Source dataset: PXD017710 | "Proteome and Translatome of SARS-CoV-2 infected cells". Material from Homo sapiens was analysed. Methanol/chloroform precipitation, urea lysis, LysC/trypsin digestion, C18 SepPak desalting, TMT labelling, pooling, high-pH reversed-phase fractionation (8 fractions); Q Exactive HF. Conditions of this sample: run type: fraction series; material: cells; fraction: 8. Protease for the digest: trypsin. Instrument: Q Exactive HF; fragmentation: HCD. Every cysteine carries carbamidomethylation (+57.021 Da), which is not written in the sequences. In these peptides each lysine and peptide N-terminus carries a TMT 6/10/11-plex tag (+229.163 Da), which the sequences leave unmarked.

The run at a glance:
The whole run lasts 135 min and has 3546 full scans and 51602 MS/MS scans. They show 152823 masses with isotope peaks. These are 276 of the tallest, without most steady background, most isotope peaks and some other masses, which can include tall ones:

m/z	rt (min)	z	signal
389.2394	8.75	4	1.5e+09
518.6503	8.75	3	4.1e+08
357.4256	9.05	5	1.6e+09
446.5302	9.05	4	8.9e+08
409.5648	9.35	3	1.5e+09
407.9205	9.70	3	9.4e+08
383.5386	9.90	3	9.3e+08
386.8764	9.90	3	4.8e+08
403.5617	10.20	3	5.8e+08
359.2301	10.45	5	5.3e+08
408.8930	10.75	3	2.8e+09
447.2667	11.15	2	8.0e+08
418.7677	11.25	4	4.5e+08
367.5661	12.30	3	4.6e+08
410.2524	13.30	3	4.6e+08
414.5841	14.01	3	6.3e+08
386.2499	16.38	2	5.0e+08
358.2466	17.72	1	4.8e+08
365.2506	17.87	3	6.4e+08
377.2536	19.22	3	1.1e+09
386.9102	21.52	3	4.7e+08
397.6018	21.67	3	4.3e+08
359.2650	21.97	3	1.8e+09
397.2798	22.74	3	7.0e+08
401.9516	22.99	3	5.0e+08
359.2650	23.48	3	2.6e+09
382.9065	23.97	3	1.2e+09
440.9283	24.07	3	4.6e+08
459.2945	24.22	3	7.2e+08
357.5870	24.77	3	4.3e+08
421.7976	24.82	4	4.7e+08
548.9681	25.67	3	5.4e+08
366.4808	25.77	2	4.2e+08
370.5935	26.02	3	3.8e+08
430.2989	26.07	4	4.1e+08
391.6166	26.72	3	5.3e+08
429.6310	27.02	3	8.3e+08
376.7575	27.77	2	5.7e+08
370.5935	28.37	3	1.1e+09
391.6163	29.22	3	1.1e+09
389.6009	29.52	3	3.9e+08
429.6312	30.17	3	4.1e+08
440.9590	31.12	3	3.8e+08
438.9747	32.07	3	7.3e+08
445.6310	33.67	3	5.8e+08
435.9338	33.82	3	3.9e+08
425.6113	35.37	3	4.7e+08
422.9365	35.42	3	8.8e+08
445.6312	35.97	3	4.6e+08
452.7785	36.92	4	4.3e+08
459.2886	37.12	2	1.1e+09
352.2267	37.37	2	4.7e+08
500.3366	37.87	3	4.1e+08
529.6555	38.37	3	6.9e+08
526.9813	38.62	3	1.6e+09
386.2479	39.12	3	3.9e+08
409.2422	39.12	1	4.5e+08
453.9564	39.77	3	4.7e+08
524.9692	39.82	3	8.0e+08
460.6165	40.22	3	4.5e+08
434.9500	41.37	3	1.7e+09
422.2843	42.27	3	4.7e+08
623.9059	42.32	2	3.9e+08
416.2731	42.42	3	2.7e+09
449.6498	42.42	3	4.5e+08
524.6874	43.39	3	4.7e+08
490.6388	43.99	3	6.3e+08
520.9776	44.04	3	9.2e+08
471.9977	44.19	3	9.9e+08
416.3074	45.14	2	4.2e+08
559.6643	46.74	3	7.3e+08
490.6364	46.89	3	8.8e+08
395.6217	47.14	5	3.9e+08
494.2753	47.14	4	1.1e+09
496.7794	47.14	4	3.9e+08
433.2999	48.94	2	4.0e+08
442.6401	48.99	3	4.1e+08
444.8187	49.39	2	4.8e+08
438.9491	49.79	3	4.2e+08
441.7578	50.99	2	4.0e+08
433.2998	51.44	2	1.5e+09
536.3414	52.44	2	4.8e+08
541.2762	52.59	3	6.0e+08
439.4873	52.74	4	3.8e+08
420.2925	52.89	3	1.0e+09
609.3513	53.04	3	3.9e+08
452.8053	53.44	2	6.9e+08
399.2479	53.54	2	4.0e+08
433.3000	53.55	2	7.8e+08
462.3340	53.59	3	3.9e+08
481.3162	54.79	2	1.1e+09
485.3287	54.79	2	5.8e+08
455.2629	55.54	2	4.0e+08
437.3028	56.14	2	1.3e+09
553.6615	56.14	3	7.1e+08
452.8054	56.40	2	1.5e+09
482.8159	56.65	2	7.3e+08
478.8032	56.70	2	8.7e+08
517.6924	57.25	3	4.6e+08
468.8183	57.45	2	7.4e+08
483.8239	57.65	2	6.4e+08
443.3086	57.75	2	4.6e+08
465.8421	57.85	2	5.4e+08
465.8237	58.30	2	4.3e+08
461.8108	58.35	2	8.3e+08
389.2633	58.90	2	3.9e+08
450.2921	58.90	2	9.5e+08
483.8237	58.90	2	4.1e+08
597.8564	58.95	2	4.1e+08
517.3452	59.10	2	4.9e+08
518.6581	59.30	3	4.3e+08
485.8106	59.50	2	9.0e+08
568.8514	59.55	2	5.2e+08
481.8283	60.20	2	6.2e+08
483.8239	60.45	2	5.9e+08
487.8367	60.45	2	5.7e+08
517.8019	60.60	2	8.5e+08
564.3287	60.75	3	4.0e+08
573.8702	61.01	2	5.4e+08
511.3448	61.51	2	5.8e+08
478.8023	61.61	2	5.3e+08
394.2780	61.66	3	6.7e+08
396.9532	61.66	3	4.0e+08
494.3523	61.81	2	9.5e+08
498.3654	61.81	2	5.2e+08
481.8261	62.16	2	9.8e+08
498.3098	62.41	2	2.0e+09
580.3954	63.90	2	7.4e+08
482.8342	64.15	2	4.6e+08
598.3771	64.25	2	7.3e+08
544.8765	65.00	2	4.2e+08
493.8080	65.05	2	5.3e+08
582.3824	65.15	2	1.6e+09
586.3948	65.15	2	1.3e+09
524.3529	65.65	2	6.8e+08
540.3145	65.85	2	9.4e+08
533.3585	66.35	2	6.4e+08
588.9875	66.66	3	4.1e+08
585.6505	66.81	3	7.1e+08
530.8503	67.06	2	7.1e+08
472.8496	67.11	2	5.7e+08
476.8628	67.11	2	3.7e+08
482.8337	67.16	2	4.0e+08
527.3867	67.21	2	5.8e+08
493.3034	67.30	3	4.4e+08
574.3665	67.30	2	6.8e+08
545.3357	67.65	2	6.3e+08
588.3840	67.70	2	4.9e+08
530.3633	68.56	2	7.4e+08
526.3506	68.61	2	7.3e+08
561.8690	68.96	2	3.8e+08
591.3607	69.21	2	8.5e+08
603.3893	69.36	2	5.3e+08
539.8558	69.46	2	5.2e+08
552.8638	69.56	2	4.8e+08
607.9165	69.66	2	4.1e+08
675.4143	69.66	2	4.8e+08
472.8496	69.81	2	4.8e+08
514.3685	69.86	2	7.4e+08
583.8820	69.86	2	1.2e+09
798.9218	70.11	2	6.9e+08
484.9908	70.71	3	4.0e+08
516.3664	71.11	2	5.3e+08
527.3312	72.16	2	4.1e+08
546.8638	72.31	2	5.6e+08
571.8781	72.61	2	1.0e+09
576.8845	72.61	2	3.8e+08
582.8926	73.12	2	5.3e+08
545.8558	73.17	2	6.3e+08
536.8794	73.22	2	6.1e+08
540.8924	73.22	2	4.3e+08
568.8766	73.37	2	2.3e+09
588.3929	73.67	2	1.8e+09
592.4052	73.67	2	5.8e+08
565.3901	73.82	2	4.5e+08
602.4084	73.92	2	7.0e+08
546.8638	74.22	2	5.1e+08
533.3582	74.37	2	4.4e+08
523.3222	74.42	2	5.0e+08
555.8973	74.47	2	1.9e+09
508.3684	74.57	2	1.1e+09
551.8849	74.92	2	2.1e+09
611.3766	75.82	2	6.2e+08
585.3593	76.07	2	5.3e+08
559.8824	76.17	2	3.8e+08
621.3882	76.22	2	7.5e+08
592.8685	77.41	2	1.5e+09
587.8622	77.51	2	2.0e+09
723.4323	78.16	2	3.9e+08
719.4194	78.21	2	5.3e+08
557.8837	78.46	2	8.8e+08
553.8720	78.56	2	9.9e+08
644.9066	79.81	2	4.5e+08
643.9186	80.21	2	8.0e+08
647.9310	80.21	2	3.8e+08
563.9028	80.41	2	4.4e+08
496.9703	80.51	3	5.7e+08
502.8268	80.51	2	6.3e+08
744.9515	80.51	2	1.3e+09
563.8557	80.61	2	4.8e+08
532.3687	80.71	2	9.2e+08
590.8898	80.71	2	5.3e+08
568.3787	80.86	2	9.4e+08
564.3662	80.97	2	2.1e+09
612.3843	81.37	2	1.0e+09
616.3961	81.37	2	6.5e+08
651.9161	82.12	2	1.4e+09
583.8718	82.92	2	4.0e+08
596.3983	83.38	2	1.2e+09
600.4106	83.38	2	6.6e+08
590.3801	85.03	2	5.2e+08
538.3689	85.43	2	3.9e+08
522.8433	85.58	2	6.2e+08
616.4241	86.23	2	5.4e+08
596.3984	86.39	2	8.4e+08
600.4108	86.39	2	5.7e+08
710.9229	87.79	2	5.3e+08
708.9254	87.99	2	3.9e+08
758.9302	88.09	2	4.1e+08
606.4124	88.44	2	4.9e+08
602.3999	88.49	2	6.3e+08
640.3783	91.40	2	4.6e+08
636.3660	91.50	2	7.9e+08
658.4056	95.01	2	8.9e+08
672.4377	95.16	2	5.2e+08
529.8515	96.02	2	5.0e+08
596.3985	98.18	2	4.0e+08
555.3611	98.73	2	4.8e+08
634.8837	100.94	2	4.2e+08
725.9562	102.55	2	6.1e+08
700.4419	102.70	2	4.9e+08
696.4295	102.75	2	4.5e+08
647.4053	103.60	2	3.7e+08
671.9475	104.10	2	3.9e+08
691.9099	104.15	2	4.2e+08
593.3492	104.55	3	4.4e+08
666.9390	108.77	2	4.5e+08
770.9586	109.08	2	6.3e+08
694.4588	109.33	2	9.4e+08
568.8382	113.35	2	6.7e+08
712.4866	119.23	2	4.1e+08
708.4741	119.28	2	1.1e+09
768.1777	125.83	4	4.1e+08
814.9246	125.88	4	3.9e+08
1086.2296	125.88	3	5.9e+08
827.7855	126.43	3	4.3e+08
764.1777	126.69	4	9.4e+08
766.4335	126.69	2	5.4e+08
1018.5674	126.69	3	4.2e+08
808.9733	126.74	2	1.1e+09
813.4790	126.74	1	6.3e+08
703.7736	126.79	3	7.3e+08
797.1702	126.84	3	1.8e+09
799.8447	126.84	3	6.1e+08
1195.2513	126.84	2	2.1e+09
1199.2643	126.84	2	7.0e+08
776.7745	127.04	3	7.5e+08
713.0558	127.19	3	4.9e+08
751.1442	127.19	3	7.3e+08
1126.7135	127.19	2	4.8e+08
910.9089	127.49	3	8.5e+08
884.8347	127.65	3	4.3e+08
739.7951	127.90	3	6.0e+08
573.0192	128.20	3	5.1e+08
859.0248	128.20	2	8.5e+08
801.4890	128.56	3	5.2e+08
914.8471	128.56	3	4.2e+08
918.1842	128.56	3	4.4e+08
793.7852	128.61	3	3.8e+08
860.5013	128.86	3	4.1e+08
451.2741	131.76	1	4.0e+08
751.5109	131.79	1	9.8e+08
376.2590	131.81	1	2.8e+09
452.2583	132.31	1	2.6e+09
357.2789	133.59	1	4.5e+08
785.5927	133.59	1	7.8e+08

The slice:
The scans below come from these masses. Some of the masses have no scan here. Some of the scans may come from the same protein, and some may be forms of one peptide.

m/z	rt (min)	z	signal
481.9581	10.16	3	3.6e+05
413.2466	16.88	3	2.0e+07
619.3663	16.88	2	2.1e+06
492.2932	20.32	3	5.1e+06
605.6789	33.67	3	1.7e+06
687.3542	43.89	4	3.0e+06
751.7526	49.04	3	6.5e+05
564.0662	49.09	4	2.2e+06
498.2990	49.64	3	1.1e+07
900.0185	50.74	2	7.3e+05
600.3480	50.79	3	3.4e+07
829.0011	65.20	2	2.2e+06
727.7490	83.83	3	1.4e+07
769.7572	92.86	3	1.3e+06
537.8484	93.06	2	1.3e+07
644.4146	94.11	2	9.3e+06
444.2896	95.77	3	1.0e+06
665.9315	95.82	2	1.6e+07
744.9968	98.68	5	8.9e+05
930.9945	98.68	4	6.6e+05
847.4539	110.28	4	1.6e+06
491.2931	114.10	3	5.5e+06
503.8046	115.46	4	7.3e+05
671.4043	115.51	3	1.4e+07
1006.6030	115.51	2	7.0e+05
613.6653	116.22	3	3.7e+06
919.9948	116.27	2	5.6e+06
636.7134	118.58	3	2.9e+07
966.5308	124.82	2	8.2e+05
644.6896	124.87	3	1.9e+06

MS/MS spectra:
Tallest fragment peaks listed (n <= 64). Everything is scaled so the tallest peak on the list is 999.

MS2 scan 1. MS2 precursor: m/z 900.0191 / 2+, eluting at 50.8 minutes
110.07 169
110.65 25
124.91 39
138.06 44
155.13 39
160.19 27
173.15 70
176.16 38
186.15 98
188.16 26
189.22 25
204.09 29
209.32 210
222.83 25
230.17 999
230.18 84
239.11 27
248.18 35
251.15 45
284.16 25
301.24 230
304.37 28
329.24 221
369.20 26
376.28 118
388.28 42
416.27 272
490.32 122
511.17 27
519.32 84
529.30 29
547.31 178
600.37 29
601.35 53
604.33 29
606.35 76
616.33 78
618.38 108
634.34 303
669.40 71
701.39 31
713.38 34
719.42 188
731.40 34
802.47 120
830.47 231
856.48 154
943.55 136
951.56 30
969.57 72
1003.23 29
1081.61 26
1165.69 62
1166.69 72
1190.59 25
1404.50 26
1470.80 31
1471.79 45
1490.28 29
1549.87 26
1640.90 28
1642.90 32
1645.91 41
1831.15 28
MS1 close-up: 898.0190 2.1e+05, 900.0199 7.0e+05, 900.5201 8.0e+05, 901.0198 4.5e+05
Matches: {"VSMSPVLHTQNK": "99%"}
From: Nuclear pore membrane glycoprotein 210 (NUP210, Q8TEM1)
Marked peaks:
230.17,tag ion
634.34,b4
416.27,b2
830.47,b6
301.24,a1
329.24,b1
719.42,y4
547.31,b3
110.07,H immonium
856.48,y5
943.55,b7
490.32,y2
802.47,a6
376.28,y1
618.38,y3
519.32,a3
616.33,b4-H2O
606.35,a4
1166.69,y8 iso1
969.57,y6
1165.69,y8
601.35,y3-NH3
251.15,internal LH
1471.79,y11 iso1
388.28,a2
713.38,b5-H2O
731.40,b5
1470.80,y11
951.56,y6-H2O
600.37,y3-H2O
529.30,b3-H2O
239.11,internal HT
284.16,internal SPV

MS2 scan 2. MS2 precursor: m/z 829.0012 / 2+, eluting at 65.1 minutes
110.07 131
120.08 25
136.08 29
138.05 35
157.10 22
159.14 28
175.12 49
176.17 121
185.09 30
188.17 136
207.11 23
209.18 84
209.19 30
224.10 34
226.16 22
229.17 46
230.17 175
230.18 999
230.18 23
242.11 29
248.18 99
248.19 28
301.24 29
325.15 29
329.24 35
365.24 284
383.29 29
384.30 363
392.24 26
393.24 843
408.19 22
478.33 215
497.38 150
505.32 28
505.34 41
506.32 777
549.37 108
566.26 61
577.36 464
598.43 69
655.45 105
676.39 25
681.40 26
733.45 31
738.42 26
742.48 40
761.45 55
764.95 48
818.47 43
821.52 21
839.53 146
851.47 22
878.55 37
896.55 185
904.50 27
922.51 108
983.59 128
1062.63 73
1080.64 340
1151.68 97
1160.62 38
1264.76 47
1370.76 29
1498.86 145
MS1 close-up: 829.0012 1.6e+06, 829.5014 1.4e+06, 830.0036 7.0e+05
Matches: no confident match

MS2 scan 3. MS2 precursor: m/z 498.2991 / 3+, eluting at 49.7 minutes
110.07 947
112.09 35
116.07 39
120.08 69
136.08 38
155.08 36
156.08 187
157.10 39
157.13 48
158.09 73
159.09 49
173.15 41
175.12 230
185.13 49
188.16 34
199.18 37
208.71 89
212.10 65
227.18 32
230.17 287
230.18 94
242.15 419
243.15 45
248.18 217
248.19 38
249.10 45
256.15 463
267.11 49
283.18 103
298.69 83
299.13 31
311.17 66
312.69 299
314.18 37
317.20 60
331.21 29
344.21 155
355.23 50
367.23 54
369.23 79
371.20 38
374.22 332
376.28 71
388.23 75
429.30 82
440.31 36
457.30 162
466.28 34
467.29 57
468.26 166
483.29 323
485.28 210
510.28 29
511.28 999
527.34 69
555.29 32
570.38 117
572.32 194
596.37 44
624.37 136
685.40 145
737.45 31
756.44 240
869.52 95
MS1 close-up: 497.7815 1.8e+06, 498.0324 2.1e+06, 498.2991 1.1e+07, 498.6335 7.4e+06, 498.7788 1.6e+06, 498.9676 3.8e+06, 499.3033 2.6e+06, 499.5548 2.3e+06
Matches: {"SGHLLAISPGGVR": "99%"}
From: DGAT1/2-independent enzyme synthesizing storage lipids (TMEM68, Q96MH6)
Marked peaks:
511.28,b3
110.07,H immonium
256.15,b3²⁺
374.22,b2
483.29,a3
312.69,b4²⁺
230.17,tag ion
756.44,y8
175.12,y1
485.28,y5
572.32,y6
468.26,y5-NH3
685.40,y7
624.37,b4
869.52,y9
369.23,b5²⁺
388.23,y4
158.09,y1-NH3
311.17,internal PGGV
212.10,internal PGG
317.20,b1
185.13,internal LA
157.13,internal LA-CO
243.15,y5²⁺
596.37,a4
157.10,internal GV
371.20,y4-NH3
199.18,internal LL-CO
314.18,y3-NH3
155.08,internal PG
112.09,R-NH3 immonium
227.18,internal LL
555.29,y6-NH3
299.13,internal SPGG
737.45,b5
331.21,y3

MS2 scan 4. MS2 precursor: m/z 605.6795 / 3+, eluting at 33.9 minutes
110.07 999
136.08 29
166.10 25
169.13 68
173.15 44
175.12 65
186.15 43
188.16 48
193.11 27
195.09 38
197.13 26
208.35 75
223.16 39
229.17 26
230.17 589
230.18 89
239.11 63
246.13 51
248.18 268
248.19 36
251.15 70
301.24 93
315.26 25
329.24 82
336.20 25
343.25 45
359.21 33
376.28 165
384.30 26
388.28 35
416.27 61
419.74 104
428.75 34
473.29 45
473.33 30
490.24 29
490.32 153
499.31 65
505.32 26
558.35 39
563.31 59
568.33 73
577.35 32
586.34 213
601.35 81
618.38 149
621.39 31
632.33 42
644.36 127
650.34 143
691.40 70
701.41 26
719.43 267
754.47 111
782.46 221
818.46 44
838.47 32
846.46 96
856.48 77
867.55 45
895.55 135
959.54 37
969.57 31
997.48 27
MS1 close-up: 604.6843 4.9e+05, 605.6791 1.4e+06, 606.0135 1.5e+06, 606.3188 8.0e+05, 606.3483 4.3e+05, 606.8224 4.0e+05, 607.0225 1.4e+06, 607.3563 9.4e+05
Compared with scan 1, the neutral mass is about 15.99 Da heavier. The peaks in common include that scan's b1, b2, y1, y2, y3, y4, y5 and y6. Shifted by that mass: that scan's b3 to 563.31, b4 to 650.34, b6 to 846.46, b7 to 959.54.
Matches: {"VSM[Oxidation]SPVLHTQNK": "99%"}
From: Nuclear pore membrane glycoprotein 210 (NUP210, Q8TEM1)
Marked peaks:
110.07,H immonium
230.17,tag ion
719.43,y4
782.46,b6-CH4SO
586.34,b4-CH4SO
376.28,y1
490.32,y2
618.38,y3
650.34,b4
895.55,b7-CH4SO
419.74,y5-H2O²⁺
846.46,b6
301.24,a1
329.24,b1
601.35,y3-NH3
856.48,y5
251.15,internal LH
169.13,internal PV-CO
499.31,b3-CH4SO
239.11,internal HT
416.27,b2
563.31,b3
473.29,y2-NH3
818.46,a6
632.33,b4-H2O
223.16,internal LH-CO
959.54,b7
388.28,a2
428.75,y5²⁺
838.47,y5-H2O
969.57,y6
701.41,y4-H2O
197.13,internal PV

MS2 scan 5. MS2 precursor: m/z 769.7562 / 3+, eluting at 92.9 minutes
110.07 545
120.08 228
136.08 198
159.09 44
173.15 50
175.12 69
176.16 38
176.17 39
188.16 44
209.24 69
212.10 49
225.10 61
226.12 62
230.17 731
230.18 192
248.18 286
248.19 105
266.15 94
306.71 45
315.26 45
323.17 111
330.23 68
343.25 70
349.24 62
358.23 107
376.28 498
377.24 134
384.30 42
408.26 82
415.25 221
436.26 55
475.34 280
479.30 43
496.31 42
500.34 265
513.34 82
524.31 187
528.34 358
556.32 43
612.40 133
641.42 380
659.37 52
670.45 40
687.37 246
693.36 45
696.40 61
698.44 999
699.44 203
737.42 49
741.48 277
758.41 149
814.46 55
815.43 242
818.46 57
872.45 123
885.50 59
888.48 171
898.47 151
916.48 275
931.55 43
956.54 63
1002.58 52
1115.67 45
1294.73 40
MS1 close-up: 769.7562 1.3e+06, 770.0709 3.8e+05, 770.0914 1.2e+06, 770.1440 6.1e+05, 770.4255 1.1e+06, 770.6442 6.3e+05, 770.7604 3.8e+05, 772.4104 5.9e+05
Matches: {"FFYAGTPPAGLAADSHVK": "99%"}
From: Endonuclease domain-containing 1 protein (ENDOD1, O94919)
Marked peaks:
230.17,tag ion
110.07,H immonium
376.28,y1
475.34,y2
916.48,b6
687.37,b3
815.43,b5
120.08,F immonium
699.44,y4
136.08,Y immonium
524.31,b2
888.48,a6
898.47,b6-H2O
758.41,b4
377.24,b1
612.40,y3
323.17,internal PPAG
266.15,internal PPA
956.54,y7
349.24,a1
226.12,internal PAG
225.10,internal SH
696.40,y12²⁺
885.50,y6
814.46,y5
436.26,internal PPAGL
659.37,a3
306.71,y3²⁺
496.31,a2
1294.73,y11

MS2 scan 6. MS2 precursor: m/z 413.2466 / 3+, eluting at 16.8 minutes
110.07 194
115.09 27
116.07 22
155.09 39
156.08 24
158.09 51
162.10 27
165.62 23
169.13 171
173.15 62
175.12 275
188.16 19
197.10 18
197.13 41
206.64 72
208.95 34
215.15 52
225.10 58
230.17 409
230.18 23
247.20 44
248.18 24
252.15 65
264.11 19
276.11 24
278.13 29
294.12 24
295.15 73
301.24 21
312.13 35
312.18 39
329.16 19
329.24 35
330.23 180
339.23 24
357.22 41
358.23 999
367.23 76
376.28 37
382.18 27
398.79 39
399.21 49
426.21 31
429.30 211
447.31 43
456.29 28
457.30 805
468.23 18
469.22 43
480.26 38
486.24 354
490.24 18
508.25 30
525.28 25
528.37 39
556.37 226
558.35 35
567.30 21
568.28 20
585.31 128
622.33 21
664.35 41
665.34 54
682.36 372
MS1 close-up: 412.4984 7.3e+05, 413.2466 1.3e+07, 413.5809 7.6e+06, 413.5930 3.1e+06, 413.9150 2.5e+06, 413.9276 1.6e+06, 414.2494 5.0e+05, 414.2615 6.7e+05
Matches: {"QVVPVSSHR": "99%"}
From: Nuclear pore membrane glycoprotein 210 (NUP210, Q8TEM1)
Marked peaks:
358.23,b1
457.30,b2
230.17,tag ion
682.36,y6
486.24,y4
175.12,y1
556.37,b3
429.30,a2
110.07,H immonium
330.23,a1
169.13,internal VP-CO
585.31,y5
295.15,y2-NH3
225.10,internal SH
665.34,y6-NH3
158.09,y1-NH3
399.21,y3
469.22,y4-NH3
197.13,internal VP
664.35,y6-H2O
528.37,a3
312.18,y2
312.13,internal SSH
508.25,internal PVSSH
382.18,y3-NH3
294.12,internal SSH-H2O
567.30,y5-H2O
568.28,y5-NH3
197.10,internal SH-CO
468.23,y4-H2O

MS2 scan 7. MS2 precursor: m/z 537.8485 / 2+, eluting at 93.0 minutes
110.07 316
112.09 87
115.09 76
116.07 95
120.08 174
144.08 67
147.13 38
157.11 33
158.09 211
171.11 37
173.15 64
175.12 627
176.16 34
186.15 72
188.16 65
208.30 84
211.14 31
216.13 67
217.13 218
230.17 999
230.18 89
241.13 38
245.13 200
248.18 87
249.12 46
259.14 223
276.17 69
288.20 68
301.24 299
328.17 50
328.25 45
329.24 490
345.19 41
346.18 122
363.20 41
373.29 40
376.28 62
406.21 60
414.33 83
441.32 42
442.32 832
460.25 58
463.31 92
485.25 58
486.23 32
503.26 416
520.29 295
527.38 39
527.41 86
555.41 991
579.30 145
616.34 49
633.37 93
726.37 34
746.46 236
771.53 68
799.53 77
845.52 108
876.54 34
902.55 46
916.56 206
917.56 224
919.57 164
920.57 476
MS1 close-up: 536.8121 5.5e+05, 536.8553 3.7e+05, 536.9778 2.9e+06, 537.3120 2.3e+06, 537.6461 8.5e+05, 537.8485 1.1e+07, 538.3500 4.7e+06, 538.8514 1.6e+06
Matches: {"VLLPFTR": "95%"}
From: Nuclear pore membrane glycoprotein 210 (NUP210, Q8TEM1)
Marked peaks:
230.17,tag ion
555.41,b3
442.32,b2
175.12,y1
329.24,b1
503.26,y4-NH3
301.24,a1
520.29,y4
746.46,y6
259.14,y2-NH3
217.13,internal PF-CO
158.09,y1-NH3
245.13,internal PF
120.08,F immonium
346.18,internal PFT
633.37,y5
112.09,R-NH3 immonium
527.41,a3
414.33,a2
799.53,b5
276.17,y2
771.53,a5
406.21,y3-NH3
328.17,internal PFT-H2O
616.34,y5-NH3
249.12,internal FT
157.11,y1-H2O
211.14,internal LP

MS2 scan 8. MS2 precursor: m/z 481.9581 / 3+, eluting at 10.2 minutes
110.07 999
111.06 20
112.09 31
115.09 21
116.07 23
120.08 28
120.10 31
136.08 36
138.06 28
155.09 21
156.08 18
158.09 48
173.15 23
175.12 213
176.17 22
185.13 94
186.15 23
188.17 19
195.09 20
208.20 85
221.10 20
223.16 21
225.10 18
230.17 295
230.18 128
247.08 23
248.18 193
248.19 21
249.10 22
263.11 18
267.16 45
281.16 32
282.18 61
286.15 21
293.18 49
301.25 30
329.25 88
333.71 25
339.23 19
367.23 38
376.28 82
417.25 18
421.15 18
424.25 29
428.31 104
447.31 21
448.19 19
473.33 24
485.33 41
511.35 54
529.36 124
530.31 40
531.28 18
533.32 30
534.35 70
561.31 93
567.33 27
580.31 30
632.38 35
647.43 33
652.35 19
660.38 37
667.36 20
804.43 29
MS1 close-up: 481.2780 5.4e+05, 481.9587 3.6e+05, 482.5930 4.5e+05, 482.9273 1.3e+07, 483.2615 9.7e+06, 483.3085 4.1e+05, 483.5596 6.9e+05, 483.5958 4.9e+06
Matches: {"HGHVHLSAK": "99%"}
From: Nuclear pore membrane glycoprotein 210 (NUP210, Q8TEM1)
Marked peaks:
110.07,H immonium
230.17,tag ion
561.31,b3
376.28,y1
534.35,y3
367.23,b1
660.38,b4
632.38,a4
647.43,y4
281.16,b3²⁺
533.32,a3
424.25,b2
447.31,y2
339.23,a1

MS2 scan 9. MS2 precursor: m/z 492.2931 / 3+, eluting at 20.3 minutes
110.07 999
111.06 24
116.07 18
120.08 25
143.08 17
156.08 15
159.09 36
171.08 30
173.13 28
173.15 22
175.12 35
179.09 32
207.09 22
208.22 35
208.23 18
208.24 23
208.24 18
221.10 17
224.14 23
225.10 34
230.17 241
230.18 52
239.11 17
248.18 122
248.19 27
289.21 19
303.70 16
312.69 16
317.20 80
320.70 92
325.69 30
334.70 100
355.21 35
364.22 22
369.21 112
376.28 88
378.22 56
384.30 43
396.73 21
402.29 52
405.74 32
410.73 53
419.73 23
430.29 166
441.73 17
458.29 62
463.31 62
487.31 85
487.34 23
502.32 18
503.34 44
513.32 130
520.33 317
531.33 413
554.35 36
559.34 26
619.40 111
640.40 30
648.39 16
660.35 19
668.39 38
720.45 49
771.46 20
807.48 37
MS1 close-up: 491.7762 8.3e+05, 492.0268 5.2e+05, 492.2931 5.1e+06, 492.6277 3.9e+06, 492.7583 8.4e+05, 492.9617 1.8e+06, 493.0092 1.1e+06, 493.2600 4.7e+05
Matches: {"SITHSTVGSK": "99%"}
From: Histone-lysine N-methyltransferase EHMT1 (EHMT1, Q9H9B1)
Marked peaks:
110.07,H immonium
531.33,b3
520.33,y3
230.17,tag ion
430.29,b2
513.32,b3-H2O
369.21,b5-H2O²⁺
619.40,y4
334.70,b4²⁺
376.28,y1
317.20,b1
463.31,y2
378.22,b5²⁺
402.29,a2
720.45,y5
503.34,a3
668.39,b4
807.48,y6
225.10,internal HS
325.69,b4-H2O²⁺
640.40,a4
419.73,b6-H2O²⁺
207.09,internal HS-H2O
289.21,a1
502.32,y3-H2O
221.10,internal TH-H2O
239.11,internal TH

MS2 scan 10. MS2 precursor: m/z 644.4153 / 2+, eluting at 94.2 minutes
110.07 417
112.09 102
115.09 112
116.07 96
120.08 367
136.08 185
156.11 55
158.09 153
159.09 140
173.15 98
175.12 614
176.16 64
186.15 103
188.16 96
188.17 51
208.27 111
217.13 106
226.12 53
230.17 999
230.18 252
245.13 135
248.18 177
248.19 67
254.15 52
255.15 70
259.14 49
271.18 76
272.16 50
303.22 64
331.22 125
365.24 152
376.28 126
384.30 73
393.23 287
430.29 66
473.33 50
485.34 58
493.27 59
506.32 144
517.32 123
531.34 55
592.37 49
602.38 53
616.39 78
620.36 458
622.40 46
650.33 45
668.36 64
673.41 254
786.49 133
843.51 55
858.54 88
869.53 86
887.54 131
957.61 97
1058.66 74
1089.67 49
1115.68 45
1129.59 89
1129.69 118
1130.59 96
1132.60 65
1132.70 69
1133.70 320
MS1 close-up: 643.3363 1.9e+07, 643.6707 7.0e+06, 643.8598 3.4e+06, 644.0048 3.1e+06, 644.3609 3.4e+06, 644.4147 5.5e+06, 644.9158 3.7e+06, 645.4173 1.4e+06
Matches: {"TVSVGLTLLR": "99%"}
From: Nuclear pore membrane glycoprotein 210 (NUP210, Q8TEM1)
Marked peaks:
230.17,tag ion
175.12,y1
673.41,b5
158.09,y1-NH3
786.49,b6
887.54,b7
331.22,b1
517.32,b3
112.09,R-NH3 immonium
957.61,y9
858.54,y8
869.53,b7-H2O
616.39,b4
271.18,y2-NH3
430.29,b2
303.22,a1
254.15,internal GLT-H2O
272.16,internal GLT

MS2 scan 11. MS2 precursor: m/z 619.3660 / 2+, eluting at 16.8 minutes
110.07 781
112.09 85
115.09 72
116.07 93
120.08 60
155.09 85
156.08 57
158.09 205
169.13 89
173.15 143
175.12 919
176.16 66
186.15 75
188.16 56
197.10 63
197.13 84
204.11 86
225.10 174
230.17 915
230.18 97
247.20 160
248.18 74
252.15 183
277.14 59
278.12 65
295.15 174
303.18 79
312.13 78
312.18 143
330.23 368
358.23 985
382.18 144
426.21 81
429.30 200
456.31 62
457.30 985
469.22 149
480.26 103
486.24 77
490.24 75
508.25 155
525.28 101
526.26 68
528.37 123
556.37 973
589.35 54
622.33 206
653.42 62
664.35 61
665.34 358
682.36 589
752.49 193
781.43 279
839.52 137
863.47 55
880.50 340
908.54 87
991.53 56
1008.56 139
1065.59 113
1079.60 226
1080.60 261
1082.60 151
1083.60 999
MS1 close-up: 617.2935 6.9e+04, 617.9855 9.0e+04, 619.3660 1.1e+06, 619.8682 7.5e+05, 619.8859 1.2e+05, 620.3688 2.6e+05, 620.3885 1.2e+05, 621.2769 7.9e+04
The same neutral mass as scan 6, at another charge and at about the same time. The peaks in common include that scan's b1, b2, b3, y1, y2, y4 and y6.
Matches: {"QVVPVSSHR": "99%"}
From: Nuclear pore membrane glycoprotein 210 (NUP210, Q8TEM1)
Marked peaks:
358.23,b1
457.30,b2
556.37,b3
175.12,y1
230.17,tag ion
110.07,H immonium
682.36,y6
330.23,a1
665.34,y6-NH3
880.50,y8
781.43,y7
158.09,y1-NH3
429.30,a2
752.49,b5
295.15,y2-NH3
225.10,internal SH
508.25,internal PVSSH
469.22,y4-NH3
382.18,y3-NH3
312.18,y2
839.52,b6
528.37,a3
169.13,internal VP-CO
908.54,b7-H2O
112.09,R-NH3 immonium
197.13,internal VP
312.13,internal SSH
486.24,y4
197.10,internal SH-CO
653.42,b4
664.35,y6-H2O
863.47,y8-NH3

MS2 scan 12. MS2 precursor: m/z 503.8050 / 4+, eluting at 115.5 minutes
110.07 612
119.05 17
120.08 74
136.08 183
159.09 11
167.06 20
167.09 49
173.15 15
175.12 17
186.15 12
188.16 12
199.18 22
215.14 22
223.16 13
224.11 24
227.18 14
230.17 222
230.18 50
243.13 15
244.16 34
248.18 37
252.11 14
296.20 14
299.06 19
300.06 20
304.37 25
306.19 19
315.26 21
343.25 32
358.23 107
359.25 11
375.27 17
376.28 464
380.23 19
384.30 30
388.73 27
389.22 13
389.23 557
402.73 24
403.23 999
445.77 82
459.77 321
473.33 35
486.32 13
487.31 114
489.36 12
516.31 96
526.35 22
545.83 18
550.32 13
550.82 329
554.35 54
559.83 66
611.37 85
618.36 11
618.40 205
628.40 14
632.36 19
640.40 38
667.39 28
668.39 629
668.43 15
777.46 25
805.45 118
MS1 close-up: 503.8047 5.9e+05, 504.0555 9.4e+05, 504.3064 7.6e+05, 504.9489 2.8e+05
Matches: {"GAPVGGHILSYLLEK": "99%"}
From: Unconventional myosin-Ic (MYO1C, O00159)
Marked peaks:
403.23,b7²⁺
668.39,b6
110.07,H immonium
376.28,y1
550.82,b10-H2O²⁺
459.77,b8²⁺
230.17,tag ion
618.40,y3
136.08,Y immonium
805.45,b7
487.31,y2-H2O
358.23,b2
516.31,b9²⁺
611.37,b5
559.83,b10²⁺
554.35,b4
640.40,a6
244.16,y2-H2O²⁺
777.46,a7
215.14,internal LE-CO
526.35,a4
199.18,internal IL-CO
632.36,b11-H2O²⁺
243.13,internal LE
252.11,internal GGH
227.18,internal IL
359.25,y1-NH3

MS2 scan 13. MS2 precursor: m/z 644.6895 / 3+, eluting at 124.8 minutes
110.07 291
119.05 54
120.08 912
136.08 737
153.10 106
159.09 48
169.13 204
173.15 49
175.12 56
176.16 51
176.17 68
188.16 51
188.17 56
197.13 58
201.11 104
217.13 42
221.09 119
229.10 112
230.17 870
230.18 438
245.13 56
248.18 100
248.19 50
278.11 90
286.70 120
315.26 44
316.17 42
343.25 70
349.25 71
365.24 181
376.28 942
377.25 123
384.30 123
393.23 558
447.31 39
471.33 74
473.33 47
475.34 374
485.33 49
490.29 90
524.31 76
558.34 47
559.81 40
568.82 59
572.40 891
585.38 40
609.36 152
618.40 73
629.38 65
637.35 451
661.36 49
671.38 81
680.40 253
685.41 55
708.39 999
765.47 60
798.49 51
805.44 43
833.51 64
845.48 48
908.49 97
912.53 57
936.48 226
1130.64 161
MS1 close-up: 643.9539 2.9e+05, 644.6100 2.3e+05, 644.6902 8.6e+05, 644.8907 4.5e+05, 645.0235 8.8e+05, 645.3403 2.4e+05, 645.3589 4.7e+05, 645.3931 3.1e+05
Matches: {"YPFAPMYGGFPVK": "99%"}
From: DGAT1/2-independent enzyme synthesizing storage lipids (TMEM68, Q96MH6)
Marked peaks:
708.39,b4
376.28,y1
120.08,F immonium
572.40,y3
230.17,tag ion
136.08,Y immonium
393.23,b1
637.35,b3
475.34,y2
680.40,a4
936.48,b6
169.13,internal PV-CO
365.24,a1
609.36,a3
286.70,y3²⁺
221.09,internal YG
229.10,internal PM
201.11,internal PM-CO
908.49,a6
490.29,b2
278.11,internal YGG
833.51,y6
197.13,internal PV
245.13,internal PF
805.44,b5
217.13,internal PF-CO
316.17,internal PFA

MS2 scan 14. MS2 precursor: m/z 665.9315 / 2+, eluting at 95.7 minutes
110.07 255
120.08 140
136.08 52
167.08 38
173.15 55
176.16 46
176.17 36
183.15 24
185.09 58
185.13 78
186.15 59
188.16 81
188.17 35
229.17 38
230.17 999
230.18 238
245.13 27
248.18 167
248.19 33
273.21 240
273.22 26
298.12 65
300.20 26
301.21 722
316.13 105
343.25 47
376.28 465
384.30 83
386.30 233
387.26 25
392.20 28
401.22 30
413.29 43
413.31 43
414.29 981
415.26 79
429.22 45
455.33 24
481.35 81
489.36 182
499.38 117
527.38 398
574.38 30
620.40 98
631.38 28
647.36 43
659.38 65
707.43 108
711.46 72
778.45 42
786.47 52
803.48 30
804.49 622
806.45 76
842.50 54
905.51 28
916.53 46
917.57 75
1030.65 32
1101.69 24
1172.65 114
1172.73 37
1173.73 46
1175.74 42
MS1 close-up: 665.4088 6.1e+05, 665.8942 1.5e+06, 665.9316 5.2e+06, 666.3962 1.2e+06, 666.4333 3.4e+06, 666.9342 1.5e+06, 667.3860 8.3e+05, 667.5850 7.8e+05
Matches: {"ALLPSMIK": "99%"}
From: Dehydrogenase/reductase SDR family member 7B (DHRS7B, Q6IAN0)
Marked peaks:
230.17,tag ion
414.29,b2
301.21,b1
804.49,y5
376.28,y1
527.38,b3
273.21,a1
386.30,a2
489.36,y2
499.38,a3
707.43,y4
316.13,internal PSM
620.40,y3
917.57,y6
711.46,b5
298.12,internal PSM-H2O
185.09,internal PS
842.50,b6
786.47,y5-H2O
429.22,internal LPSM
167.08,internal PS-H2O
1030.65,y7

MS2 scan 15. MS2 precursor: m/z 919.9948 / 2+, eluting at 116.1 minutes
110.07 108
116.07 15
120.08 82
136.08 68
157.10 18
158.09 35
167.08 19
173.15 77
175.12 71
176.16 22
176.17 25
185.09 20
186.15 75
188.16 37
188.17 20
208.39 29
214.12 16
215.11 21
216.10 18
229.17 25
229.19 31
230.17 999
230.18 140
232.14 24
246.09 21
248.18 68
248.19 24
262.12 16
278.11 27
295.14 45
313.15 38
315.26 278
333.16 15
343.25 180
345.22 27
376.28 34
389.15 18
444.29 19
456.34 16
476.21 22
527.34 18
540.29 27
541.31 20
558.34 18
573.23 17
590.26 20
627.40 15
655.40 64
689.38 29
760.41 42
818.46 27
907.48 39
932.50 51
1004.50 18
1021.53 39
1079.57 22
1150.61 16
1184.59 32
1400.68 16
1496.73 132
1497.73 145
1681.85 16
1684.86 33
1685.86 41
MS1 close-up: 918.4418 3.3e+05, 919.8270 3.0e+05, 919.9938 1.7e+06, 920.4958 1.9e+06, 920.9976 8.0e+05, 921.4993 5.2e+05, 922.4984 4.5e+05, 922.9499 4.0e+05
Matches: {"LPSQYNFAMNVLGR": "99%"}
From: Nuclear pore membrane glycoprotein 210 (NUP210, Q8TEM1)
Marked peaks:
230.17,tag ion
315.26,a1
343.25,b1
1497.73,y13 iso1
1496.73,y13
120.08,F immonium
175.12,y1
136.08,Y immonium
655.40,b4
932.50,b6
295.14,internal PSQ-H2O
760.41,y7
907.48,y8
1021.53,y9
313.15,internal PSQ
158.09,y1-NH3
1184.59,y10
689.38,y6
345.22,y3
818.46,b5
232.14,y2
1079.57,b7
476.21,internal PSQY
215.11,y2-NH3
590.26,internal PSQYN
541.31,y5-NH3
444.29,y4
527.34,b3
1004.50,y9-NH3
558.34,y5
1150.61,b8
333.16,internal NFA
627.40,a4

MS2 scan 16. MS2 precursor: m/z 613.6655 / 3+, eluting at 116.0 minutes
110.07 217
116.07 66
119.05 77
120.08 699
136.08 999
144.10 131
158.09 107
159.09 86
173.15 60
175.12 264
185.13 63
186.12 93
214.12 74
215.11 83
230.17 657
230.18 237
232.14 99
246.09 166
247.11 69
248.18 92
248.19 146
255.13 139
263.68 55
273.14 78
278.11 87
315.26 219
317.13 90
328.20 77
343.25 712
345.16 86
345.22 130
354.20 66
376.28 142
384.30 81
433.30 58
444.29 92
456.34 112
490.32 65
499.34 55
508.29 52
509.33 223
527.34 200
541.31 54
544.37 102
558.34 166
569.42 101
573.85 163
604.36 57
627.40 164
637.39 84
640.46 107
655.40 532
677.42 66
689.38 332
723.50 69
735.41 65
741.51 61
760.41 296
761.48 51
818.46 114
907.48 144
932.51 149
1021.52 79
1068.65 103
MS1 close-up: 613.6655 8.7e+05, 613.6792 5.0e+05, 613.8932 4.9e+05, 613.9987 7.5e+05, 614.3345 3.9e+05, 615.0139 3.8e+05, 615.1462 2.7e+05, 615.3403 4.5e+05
Same neutral mass as scan 15, at another charge and at about the same time. The peaks in common include that scan's y2, y3, y4, y5, y6, y7, y8 and y9.
Matches: {"LPSQYNFAMNVLGR": "99%"}
From: Nuclear pore membrane glycoprotein 210 (NUP210, Q8TEM1)
Marked peaks:
136.08,Y immonium
343.25,b1
120.08,F immonium
230.17,tag ion
655.40,b4
689.38,y6
760.41,y7
175.12,y1
509.33,b3-H2O
315.26,a1
527.34,b3
246.09,internal MN
558.34,y5
627.40,a4
932.51,b6
907.48,y8
345.22,y3
818.46,b5
158.09,y1-NH3
232.14,y2
186.12,internal NV-CO
444.29,y4
317.13,internal AMN
278.11,internal YN
345.16,internal MNV
637.39,b4-H2O
215.11,y2-NH3
1021.52,y9
328.20,y3-NH3
214.12,internal NV
499.34,a3
541.31,y5-NH3

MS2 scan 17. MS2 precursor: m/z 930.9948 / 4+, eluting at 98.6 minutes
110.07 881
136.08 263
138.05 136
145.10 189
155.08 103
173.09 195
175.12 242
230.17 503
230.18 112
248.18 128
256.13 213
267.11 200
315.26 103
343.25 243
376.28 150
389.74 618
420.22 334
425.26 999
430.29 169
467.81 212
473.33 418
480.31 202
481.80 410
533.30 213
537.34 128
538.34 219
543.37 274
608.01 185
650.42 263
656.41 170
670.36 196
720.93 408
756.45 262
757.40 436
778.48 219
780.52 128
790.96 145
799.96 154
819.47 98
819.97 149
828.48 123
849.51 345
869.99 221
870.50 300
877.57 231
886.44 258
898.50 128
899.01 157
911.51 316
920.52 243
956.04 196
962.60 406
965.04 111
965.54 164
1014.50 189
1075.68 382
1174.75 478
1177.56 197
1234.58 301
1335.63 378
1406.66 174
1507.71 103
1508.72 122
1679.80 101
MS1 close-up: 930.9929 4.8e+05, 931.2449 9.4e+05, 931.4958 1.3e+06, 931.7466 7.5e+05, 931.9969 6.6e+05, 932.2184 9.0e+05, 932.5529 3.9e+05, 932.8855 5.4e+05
Matches: {"LHGLQAILVHEASGTTAITATATGYQESHLSSAR": "99%"}
From: Nuclear pore membrane glycoprotein 210 (NUP210, Q8TEM1)
Marked peaks:
425.26,b6²⁺
110.07,H immonium
389.74,b5²⁺
230.17,tag ion
1174.75,b9
757.40,y7
481.80,b7²⁺
720.93,b11²⁺
962.60,b7
1075.68,b8
1335.63,y12
849.51,b6
420.22,y4
1234.58,y11
870.50,b15-H2O²⁺ iso1
136.08,Y immonium
650.42,b4
756.45,b12²⁺
886.44,y8
920.52,b16-H2O²⁺
343.25,b1
175.12,y1
869.99,b15-H2O²⁺
538.34,b8²⁺
778.48,b5
533.30,y5
480.31,b2
267.11,internal HE
1177.56,y10
670.36,y6
956.04,b17-H2O²⁺
173.09,internal TA
1014.50,y9
145.10,internal TA-CO
1406.66,y13
656.41,b10²⁺
965.54,b17²⁺ iso1
799.96,b13²⁺
819.97,b14-H2O²⁺ iso1
790.96,b13-H2O²⁺
537.34,b3
828.48,b14²⁺
1508.72,y14 iso1
965.04,b17²⁺
315.26,a1
1507.71,y14
155.08,internal TA-H2O
1679.80,y16
819.47,b14-H2O²⁺

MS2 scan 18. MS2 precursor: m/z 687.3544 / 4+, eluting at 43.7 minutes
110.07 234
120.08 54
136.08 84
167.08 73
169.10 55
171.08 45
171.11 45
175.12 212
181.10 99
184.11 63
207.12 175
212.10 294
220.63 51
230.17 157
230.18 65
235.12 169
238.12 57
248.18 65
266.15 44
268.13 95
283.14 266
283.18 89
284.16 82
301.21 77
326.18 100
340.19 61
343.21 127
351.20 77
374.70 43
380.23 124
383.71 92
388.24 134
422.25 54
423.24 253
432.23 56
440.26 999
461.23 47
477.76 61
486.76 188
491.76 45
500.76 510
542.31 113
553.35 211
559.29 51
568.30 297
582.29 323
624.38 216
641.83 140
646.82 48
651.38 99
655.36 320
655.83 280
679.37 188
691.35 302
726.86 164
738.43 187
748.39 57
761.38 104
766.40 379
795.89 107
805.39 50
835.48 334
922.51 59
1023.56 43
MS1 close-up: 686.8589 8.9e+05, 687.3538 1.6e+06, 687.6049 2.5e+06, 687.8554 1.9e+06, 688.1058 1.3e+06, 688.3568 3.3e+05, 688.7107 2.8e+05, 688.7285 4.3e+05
Matches: {"ASPGHSPHYFAASSPTSPNALPPAR": "99%"}
From: Nuclear pore membrane glycoprotein 210 (NUP210, Q8TEM1)
Marked peaks:
440.26,y4
500.76,b8²⁺
766.40,b6
835.48,y8
582.29,b9²⁺
691.35,b11²⁺
212.10,internal PN
655.83,b10²⁺
283.14,internal PNA
423.24,y4-NH3
110.07,H immonium
624.38,y6
175.12,y1
553.35,y5
679.37,b5
738.43,y7
207.12,internal PH-CO
235.12,internal PH
726.86,b12²⁺
230.17,tag ion
388.24,b2
343.21,y3
542.31,b4
761.38,b13-H2O²⁺
326.18,y3-NH3
651.38,a5
383.71,b6²⁺
136.08,Y immonium
301.21,b1
184.11,internal PN-CO
340.19,b5²⁺
922.51,y9
748.39,b6-H2O
432.23,b7²⁺
169.10,internal PA
422.25,y4-H2O
120.08,F immonium
220.63,y4²⁺
646.82,b10-H2O²⁺
461.23,b11³⁺
491.76,b8-H2O²⁺
266.15,internal PPA
1023.56,y10
374.70,b6-H2O²⁺

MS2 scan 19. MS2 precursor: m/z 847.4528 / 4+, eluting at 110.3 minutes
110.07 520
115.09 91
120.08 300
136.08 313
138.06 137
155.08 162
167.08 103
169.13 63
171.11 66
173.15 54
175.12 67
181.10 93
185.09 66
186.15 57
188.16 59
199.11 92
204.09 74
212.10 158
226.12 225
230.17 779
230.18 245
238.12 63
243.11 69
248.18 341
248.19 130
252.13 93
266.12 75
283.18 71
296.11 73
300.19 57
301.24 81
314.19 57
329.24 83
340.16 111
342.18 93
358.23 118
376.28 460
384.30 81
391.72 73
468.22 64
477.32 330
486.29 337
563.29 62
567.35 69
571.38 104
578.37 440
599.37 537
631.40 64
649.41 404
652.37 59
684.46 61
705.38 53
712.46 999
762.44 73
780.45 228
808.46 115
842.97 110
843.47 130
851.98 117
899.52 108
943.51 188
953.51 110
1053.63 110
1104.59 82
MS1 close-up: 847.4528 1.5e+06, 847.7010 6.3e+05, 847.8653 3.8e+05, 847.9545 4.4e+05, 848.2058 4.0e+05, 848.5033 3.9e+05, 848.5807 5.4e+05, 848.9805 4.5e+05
Matches: {"QQLLPPFPSLHQSLPQNQCYMATTK with an M+1 precursor": "98%"}
From: Histone-lysine N-methyltransferase EHMT1 (EHMT1, Q9H9B1)
Marked peaks:
712.46,b4
230.17,tag ion
599.37,b3
110.07,H immonium
376.28,y1
578.37,y3
649.41,y4
486.29,b2
477.32,y2
136.08,Y immonium
120.08,F immonium
780.45,y5
226.12,internal PQ
943.51,y6
843.47,b13-H2O²⁺ iso1
358.23,b1
851.98,b13²⁺
808.46,b12²⁺
340.16,internal PQN
1053.63,b7
842.97,b13-H2O²⁺
899.52,b14-H2O²⁺
571.38,a3
167.08,internal PS-H2O
342.18,internal PPF
266.12,internal HQ
762.44,y5-H2O
243.11,internal QN
185.09,internal PS
631.40,y4-H2O
468.22,internal PQNQ
563.29,internal PSLHQ
684.46,a4

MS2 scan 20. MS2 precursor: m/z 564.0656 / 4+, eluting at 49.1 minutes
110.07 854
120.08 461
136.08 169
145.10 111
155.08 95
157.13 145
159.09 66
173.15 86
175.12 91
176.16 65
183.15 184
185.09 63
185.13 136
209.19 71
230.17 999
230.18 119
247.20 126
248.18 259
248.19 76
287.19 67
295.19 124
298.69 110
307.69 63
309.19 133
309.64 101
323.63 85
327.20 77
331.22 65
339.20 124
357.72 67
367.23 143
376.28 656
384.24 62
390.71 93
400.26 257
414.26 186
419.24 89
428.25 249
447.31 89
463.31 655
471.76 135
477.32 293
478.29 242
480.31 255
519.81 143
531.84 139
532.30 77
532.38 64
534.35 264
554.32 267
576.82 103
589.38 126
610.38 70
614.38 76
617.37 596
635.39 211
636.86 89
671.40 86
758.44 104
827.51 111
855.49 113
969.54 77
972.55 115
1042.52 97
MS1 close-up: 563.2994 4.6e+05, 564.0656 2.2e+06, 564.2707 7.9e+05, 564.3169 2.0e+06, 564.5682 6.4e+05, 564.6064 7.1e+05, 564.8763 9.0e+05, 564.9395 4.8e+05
Matches: {"HLHPIQTSFQEATASK": "99%"}
From: Nuclear pore membrane glycoprotein 210 (NUP210, Q8TEM1)
Marked peaks:
230.17,tag ion
110.07,H immonium
376.28,y1
463.31,y2
617.37,b3
120.08,F immonium
534.35,y3
480.31,b2
478.29,b6²⁺
635.39,y4
414.26,b5²⁺
367.23,b1
519.81,b7-H2O²⁺
309.19,b3²⁺
589.38,a3
339.20,internal PIQ
827.51,b5
636.86,b9-H2O²⁺
357.72,b4²⁺

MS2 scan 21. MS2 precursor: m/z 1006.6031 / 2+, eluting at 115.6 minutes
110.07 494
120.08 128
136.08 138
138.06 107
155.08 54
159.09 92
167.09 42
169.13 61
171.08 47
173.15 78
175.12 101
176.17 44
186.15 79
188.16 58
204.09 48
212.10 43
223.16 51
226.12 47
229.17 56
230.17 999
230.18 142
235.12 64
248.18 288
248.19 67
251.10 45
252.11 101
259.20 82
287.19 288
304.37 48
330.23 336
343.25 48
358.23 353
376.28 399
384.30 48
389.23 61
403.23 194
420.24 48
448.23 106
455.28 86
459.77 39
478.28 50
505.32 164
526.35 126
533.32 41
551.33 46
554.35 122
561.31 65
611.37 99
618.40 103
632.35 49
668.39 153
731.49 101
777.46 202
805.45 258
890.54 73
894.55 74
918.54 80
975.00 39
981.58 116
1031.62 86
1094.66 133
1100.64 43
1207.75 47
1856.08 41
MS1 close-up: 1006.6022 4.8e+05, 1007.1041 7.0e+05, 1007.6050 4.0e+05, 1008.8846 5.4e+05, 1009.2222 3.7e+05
Same neutral mass as scan 12, in a different charge state and at about the same time. Shared peaks include that scan's b4, b5, b6, b7, b7²⁺, b8²⁺, y1 and y3.
Matches: {"GAPVGGHILSYLLEK": "99%"}
From: Unconventional myosin-Ic (MYO1C, O00159)
Marked peaks:
230.17,tag ion
110.07,H immonium
376.28,y1
358.23,b2
330.23,a2
287.19,b1
805.45,b7
777.46,a7
403.23,b7²⁺
505.32,y2
668.39,b6
136.08,Y immonium
1094.66,y7
526.35,a4
554.35,b4
981.58,y6
448.23,internal PVGGH
618.40,y3
252.11,internal GGH
731.49,y4
611.37,b5
455.28,b3
1031.62,b9
259.20,a1
918.54,b8
894.55,y5
890.54,a8
561.31,internal PVGGHI
632.35,b11-H2O²⁺
1207.75,y8
251.10,internal SY
1100.64,b10-H2O
459.77,b8²⁺

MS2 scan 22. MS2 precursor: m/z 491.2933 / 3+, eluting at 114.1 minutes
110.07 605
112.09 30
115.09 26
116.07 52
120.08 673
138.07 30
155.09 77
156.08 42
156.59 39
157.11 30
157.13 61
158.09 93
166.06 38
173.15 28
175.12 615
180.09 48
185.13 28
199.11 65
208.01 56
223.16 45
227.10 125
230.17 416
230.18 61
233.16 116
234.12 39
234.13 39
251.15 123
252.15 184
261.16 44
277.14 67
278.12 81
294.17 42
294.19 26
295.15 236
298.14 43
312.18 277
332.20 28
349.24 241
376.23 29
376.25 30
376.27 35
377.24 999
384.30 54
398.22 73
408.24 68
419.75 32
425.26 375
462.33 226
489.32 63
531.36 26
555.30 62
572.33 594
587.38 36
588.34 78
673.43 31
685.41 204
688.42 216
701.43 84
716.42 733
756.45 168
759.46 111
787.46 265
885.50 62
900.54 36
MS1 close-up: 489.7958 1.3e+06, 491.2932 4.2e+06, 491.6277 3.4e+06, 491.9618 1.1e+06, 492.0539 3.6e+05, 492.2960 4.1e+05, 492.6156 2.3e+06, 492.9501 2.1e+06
Matches: {"FLPEALFLHR": "99%"}
From: Dol-P-Man:Man(5)GlcNAc(2)-PP-Dol alpha-1,3-mannosyltransferase (ALG3, Q92685)
Marked peaks:
377.24,b1
716.42,b4
120.08,F immonium
175.12,y1
110.07,H immonium
572.33,y4
230.17,tag ion
425.26,y3
312.18,y2
787.46,b5
349.24,a1
295.15,y2-NH3
462.33,a2
688.42,a4
685.41,y5
756.45,y6
227.10,internal PE
251.15,internal LH
233.16,internal LF-CO
759.46,a5
158.09,y1-NH3
398.22,internal FLH
408.24,y3-NH3
199.11,internal PE-CO
885.50,y7
555.30,y4-NH3
157.13,internal AL-CO
223.16,internal LH-CO
261.16,internal LF
298.14,internal PEA
294.17,y2-H2O
156.59,y2²⁺
900.54,b6
587.38,b3
112.09,R-NH3 immonium
157.11,y1-H2O
185.13,internal AL
332.20,internal ALF

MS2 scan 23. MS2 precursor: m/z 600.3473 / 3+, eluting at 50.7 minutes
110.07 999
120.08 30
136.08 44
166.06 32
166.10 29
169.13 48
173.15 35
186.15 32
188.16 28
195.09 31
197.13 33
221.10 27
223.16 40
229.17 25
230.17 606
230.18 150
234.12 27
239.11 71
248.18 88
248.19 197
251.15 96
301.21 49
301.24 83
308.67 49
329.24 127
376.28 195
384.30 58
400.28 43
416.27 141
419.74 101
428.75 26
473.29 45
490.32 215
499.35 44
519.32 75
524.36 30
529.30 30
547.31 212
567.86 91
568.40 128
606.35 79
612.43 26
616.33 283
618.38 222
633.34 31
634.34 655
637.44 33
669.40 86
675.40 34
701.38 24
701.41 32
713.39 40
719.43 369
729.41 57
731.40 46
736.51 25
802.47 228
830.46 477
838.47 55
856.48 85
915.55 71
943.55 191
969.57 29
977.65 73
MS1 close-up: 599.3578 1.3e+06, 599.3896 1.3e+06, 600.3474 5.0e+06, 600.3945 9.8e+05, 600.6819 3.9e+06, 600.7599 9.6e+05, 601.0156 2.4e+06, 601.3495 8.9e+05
The same neutral mass as scan 1, in a different charge state and at about the same time. Shared peaks include that scan's b6, b7, y1, y2, y3, y4, y5 and y6.
Matches: {"VSMSPVLHTQNK": "99%"}
From: Nuclear pore membrane glycoprotein 210 (NUP210, Q8TEM1)
Marked peaks:
110.07,H immonium
634.34,b4
230.17,tag ion
830.46,b6
719.43,y4
616.33,b4-H2O
802.47,a6
618.38,y3
490.32,y2
547.31,b3
376.28,y1
943.55,b7
416.27,b2
329.24,b1
419.74,y5-H2O²⁺
251.15,internal LH
856.48,y5
301.24,a1
606.35,a4
519.32,a3
239.11,internal HT
915.55,a7
838.47,y5-H2O
169.13,internal PV-CO
731.40,b5
473.29,y2-NH3
713.39,b5-H2O
223.16,internal LH-CO
197.13,internal PV
701.41,y4-H2O
529.30,b3-H2O
969.57,y6
221.10,internal HT-H2O
428.75,y5²⁺

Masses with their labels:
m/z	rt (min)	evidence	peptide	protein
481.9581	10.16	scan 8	HGHVHLSAK	NUP210
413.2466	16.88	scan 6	QVVPVSSHR	NUP210
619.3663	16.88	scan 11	QVVPVSSHR	NUP210
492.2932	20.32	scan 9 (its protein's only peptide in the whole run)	SITHSTVGSK	EHMT1 (rests on one peptide)
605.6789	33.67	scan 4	VSM[Oxidation]SPVLHTQNK	NUP210
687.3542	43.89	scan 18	ASPGHSPHYFAASSPTSPNALPPAR	NUP210
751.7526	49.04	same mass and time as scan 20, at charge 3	HLHPIQTSFQEATASK	NUP210
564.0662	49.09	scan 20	HLHPIQTSFQEATASK	NUP210
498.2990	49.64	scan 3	SGHLLAISPGGVR	TMEM68
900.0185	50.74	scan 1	VSMSPVLHTQNK	NUP210
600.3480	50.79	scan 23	VSMSPVLHTQNK	NUP210
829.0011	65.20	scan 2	unknown	-
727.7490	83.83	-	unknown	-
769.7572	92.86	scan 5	FFYAGTPPAGLAADSHVK	ENDOD1
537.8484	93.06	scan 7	VLLPFTR	NUP210
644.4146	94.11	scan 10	TVSVGLTLLR	NUP210
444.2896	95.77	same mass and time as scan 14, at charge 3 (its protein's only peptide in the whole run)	ALLPSMIK	DHRS7B (rests on one peptide)
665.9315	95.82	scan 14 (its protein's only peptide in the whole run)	ALLPSMIK	DHRS7B (rests on one peptide)
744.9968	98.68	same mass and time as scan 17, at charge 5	LHGLQAILVHEASGTTAITATATGYQESHLSSAR	NUP210
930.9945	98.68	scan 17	LHGLQAILVHEASGTTAITATATGYQESHLSSAR	NUP210
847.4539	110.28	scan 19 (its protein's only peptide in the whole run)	QQLLPPFPSLHQSLPQNQCYMATTK with an M+1 precursor	EHMT1 (rests on one peptide)
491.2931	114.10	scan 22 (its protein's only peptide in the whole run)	FLPEALFLHR	ALG3 (rests on one peptide)
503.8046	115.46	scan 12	GAPVGGHILSYLLEK	MYO1C
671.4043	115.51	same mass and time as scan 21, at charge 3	GAPVGGHILSYLLEK	MYO1C
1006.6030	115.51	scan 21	GAPVGGHILSYLLEK	MYO1C
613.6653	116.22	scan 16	LPSQYNFAMNVLGR	NUP210
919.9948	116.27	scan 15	LPSQYNFAMNVLGR	NUP210
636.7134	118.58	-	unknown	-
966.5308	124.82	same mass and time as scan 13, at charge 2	YPFAPMYGGFPVK	TMEM68
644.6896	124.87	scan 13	YPFAPMYGGFPVK	TMEM68

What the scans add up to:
- Scans 1, 4, 6, 7, 8, 10, 11, 15, 16, 17, 18, 20 and 23: 9 peptides of Nuclear pore membrane glycoprotein 210 (NUP210, Q8TEM1). These scans cover residues 33-39, 626-634, 775-783, 839-872, 1233-1246, 1379-1390, 1448-1457, 1561-1576 and 1847-1871 of its 1887 residues.
- Scans 3 and 13: 2 peptides of DGAT1/2-independent enzyme synthesizing storage lipids (TMEM68, Q96MH6). These scans cover residues 189-201 and 261-273 of its 324 residues.
- Scans 9 and 19: 2 peptides of Histone-lysine N-methyltransferase EHMT1 (EHMT1, Q9H9B1). These scans cover residues 247-271 and 318-327 of its 1298 residues.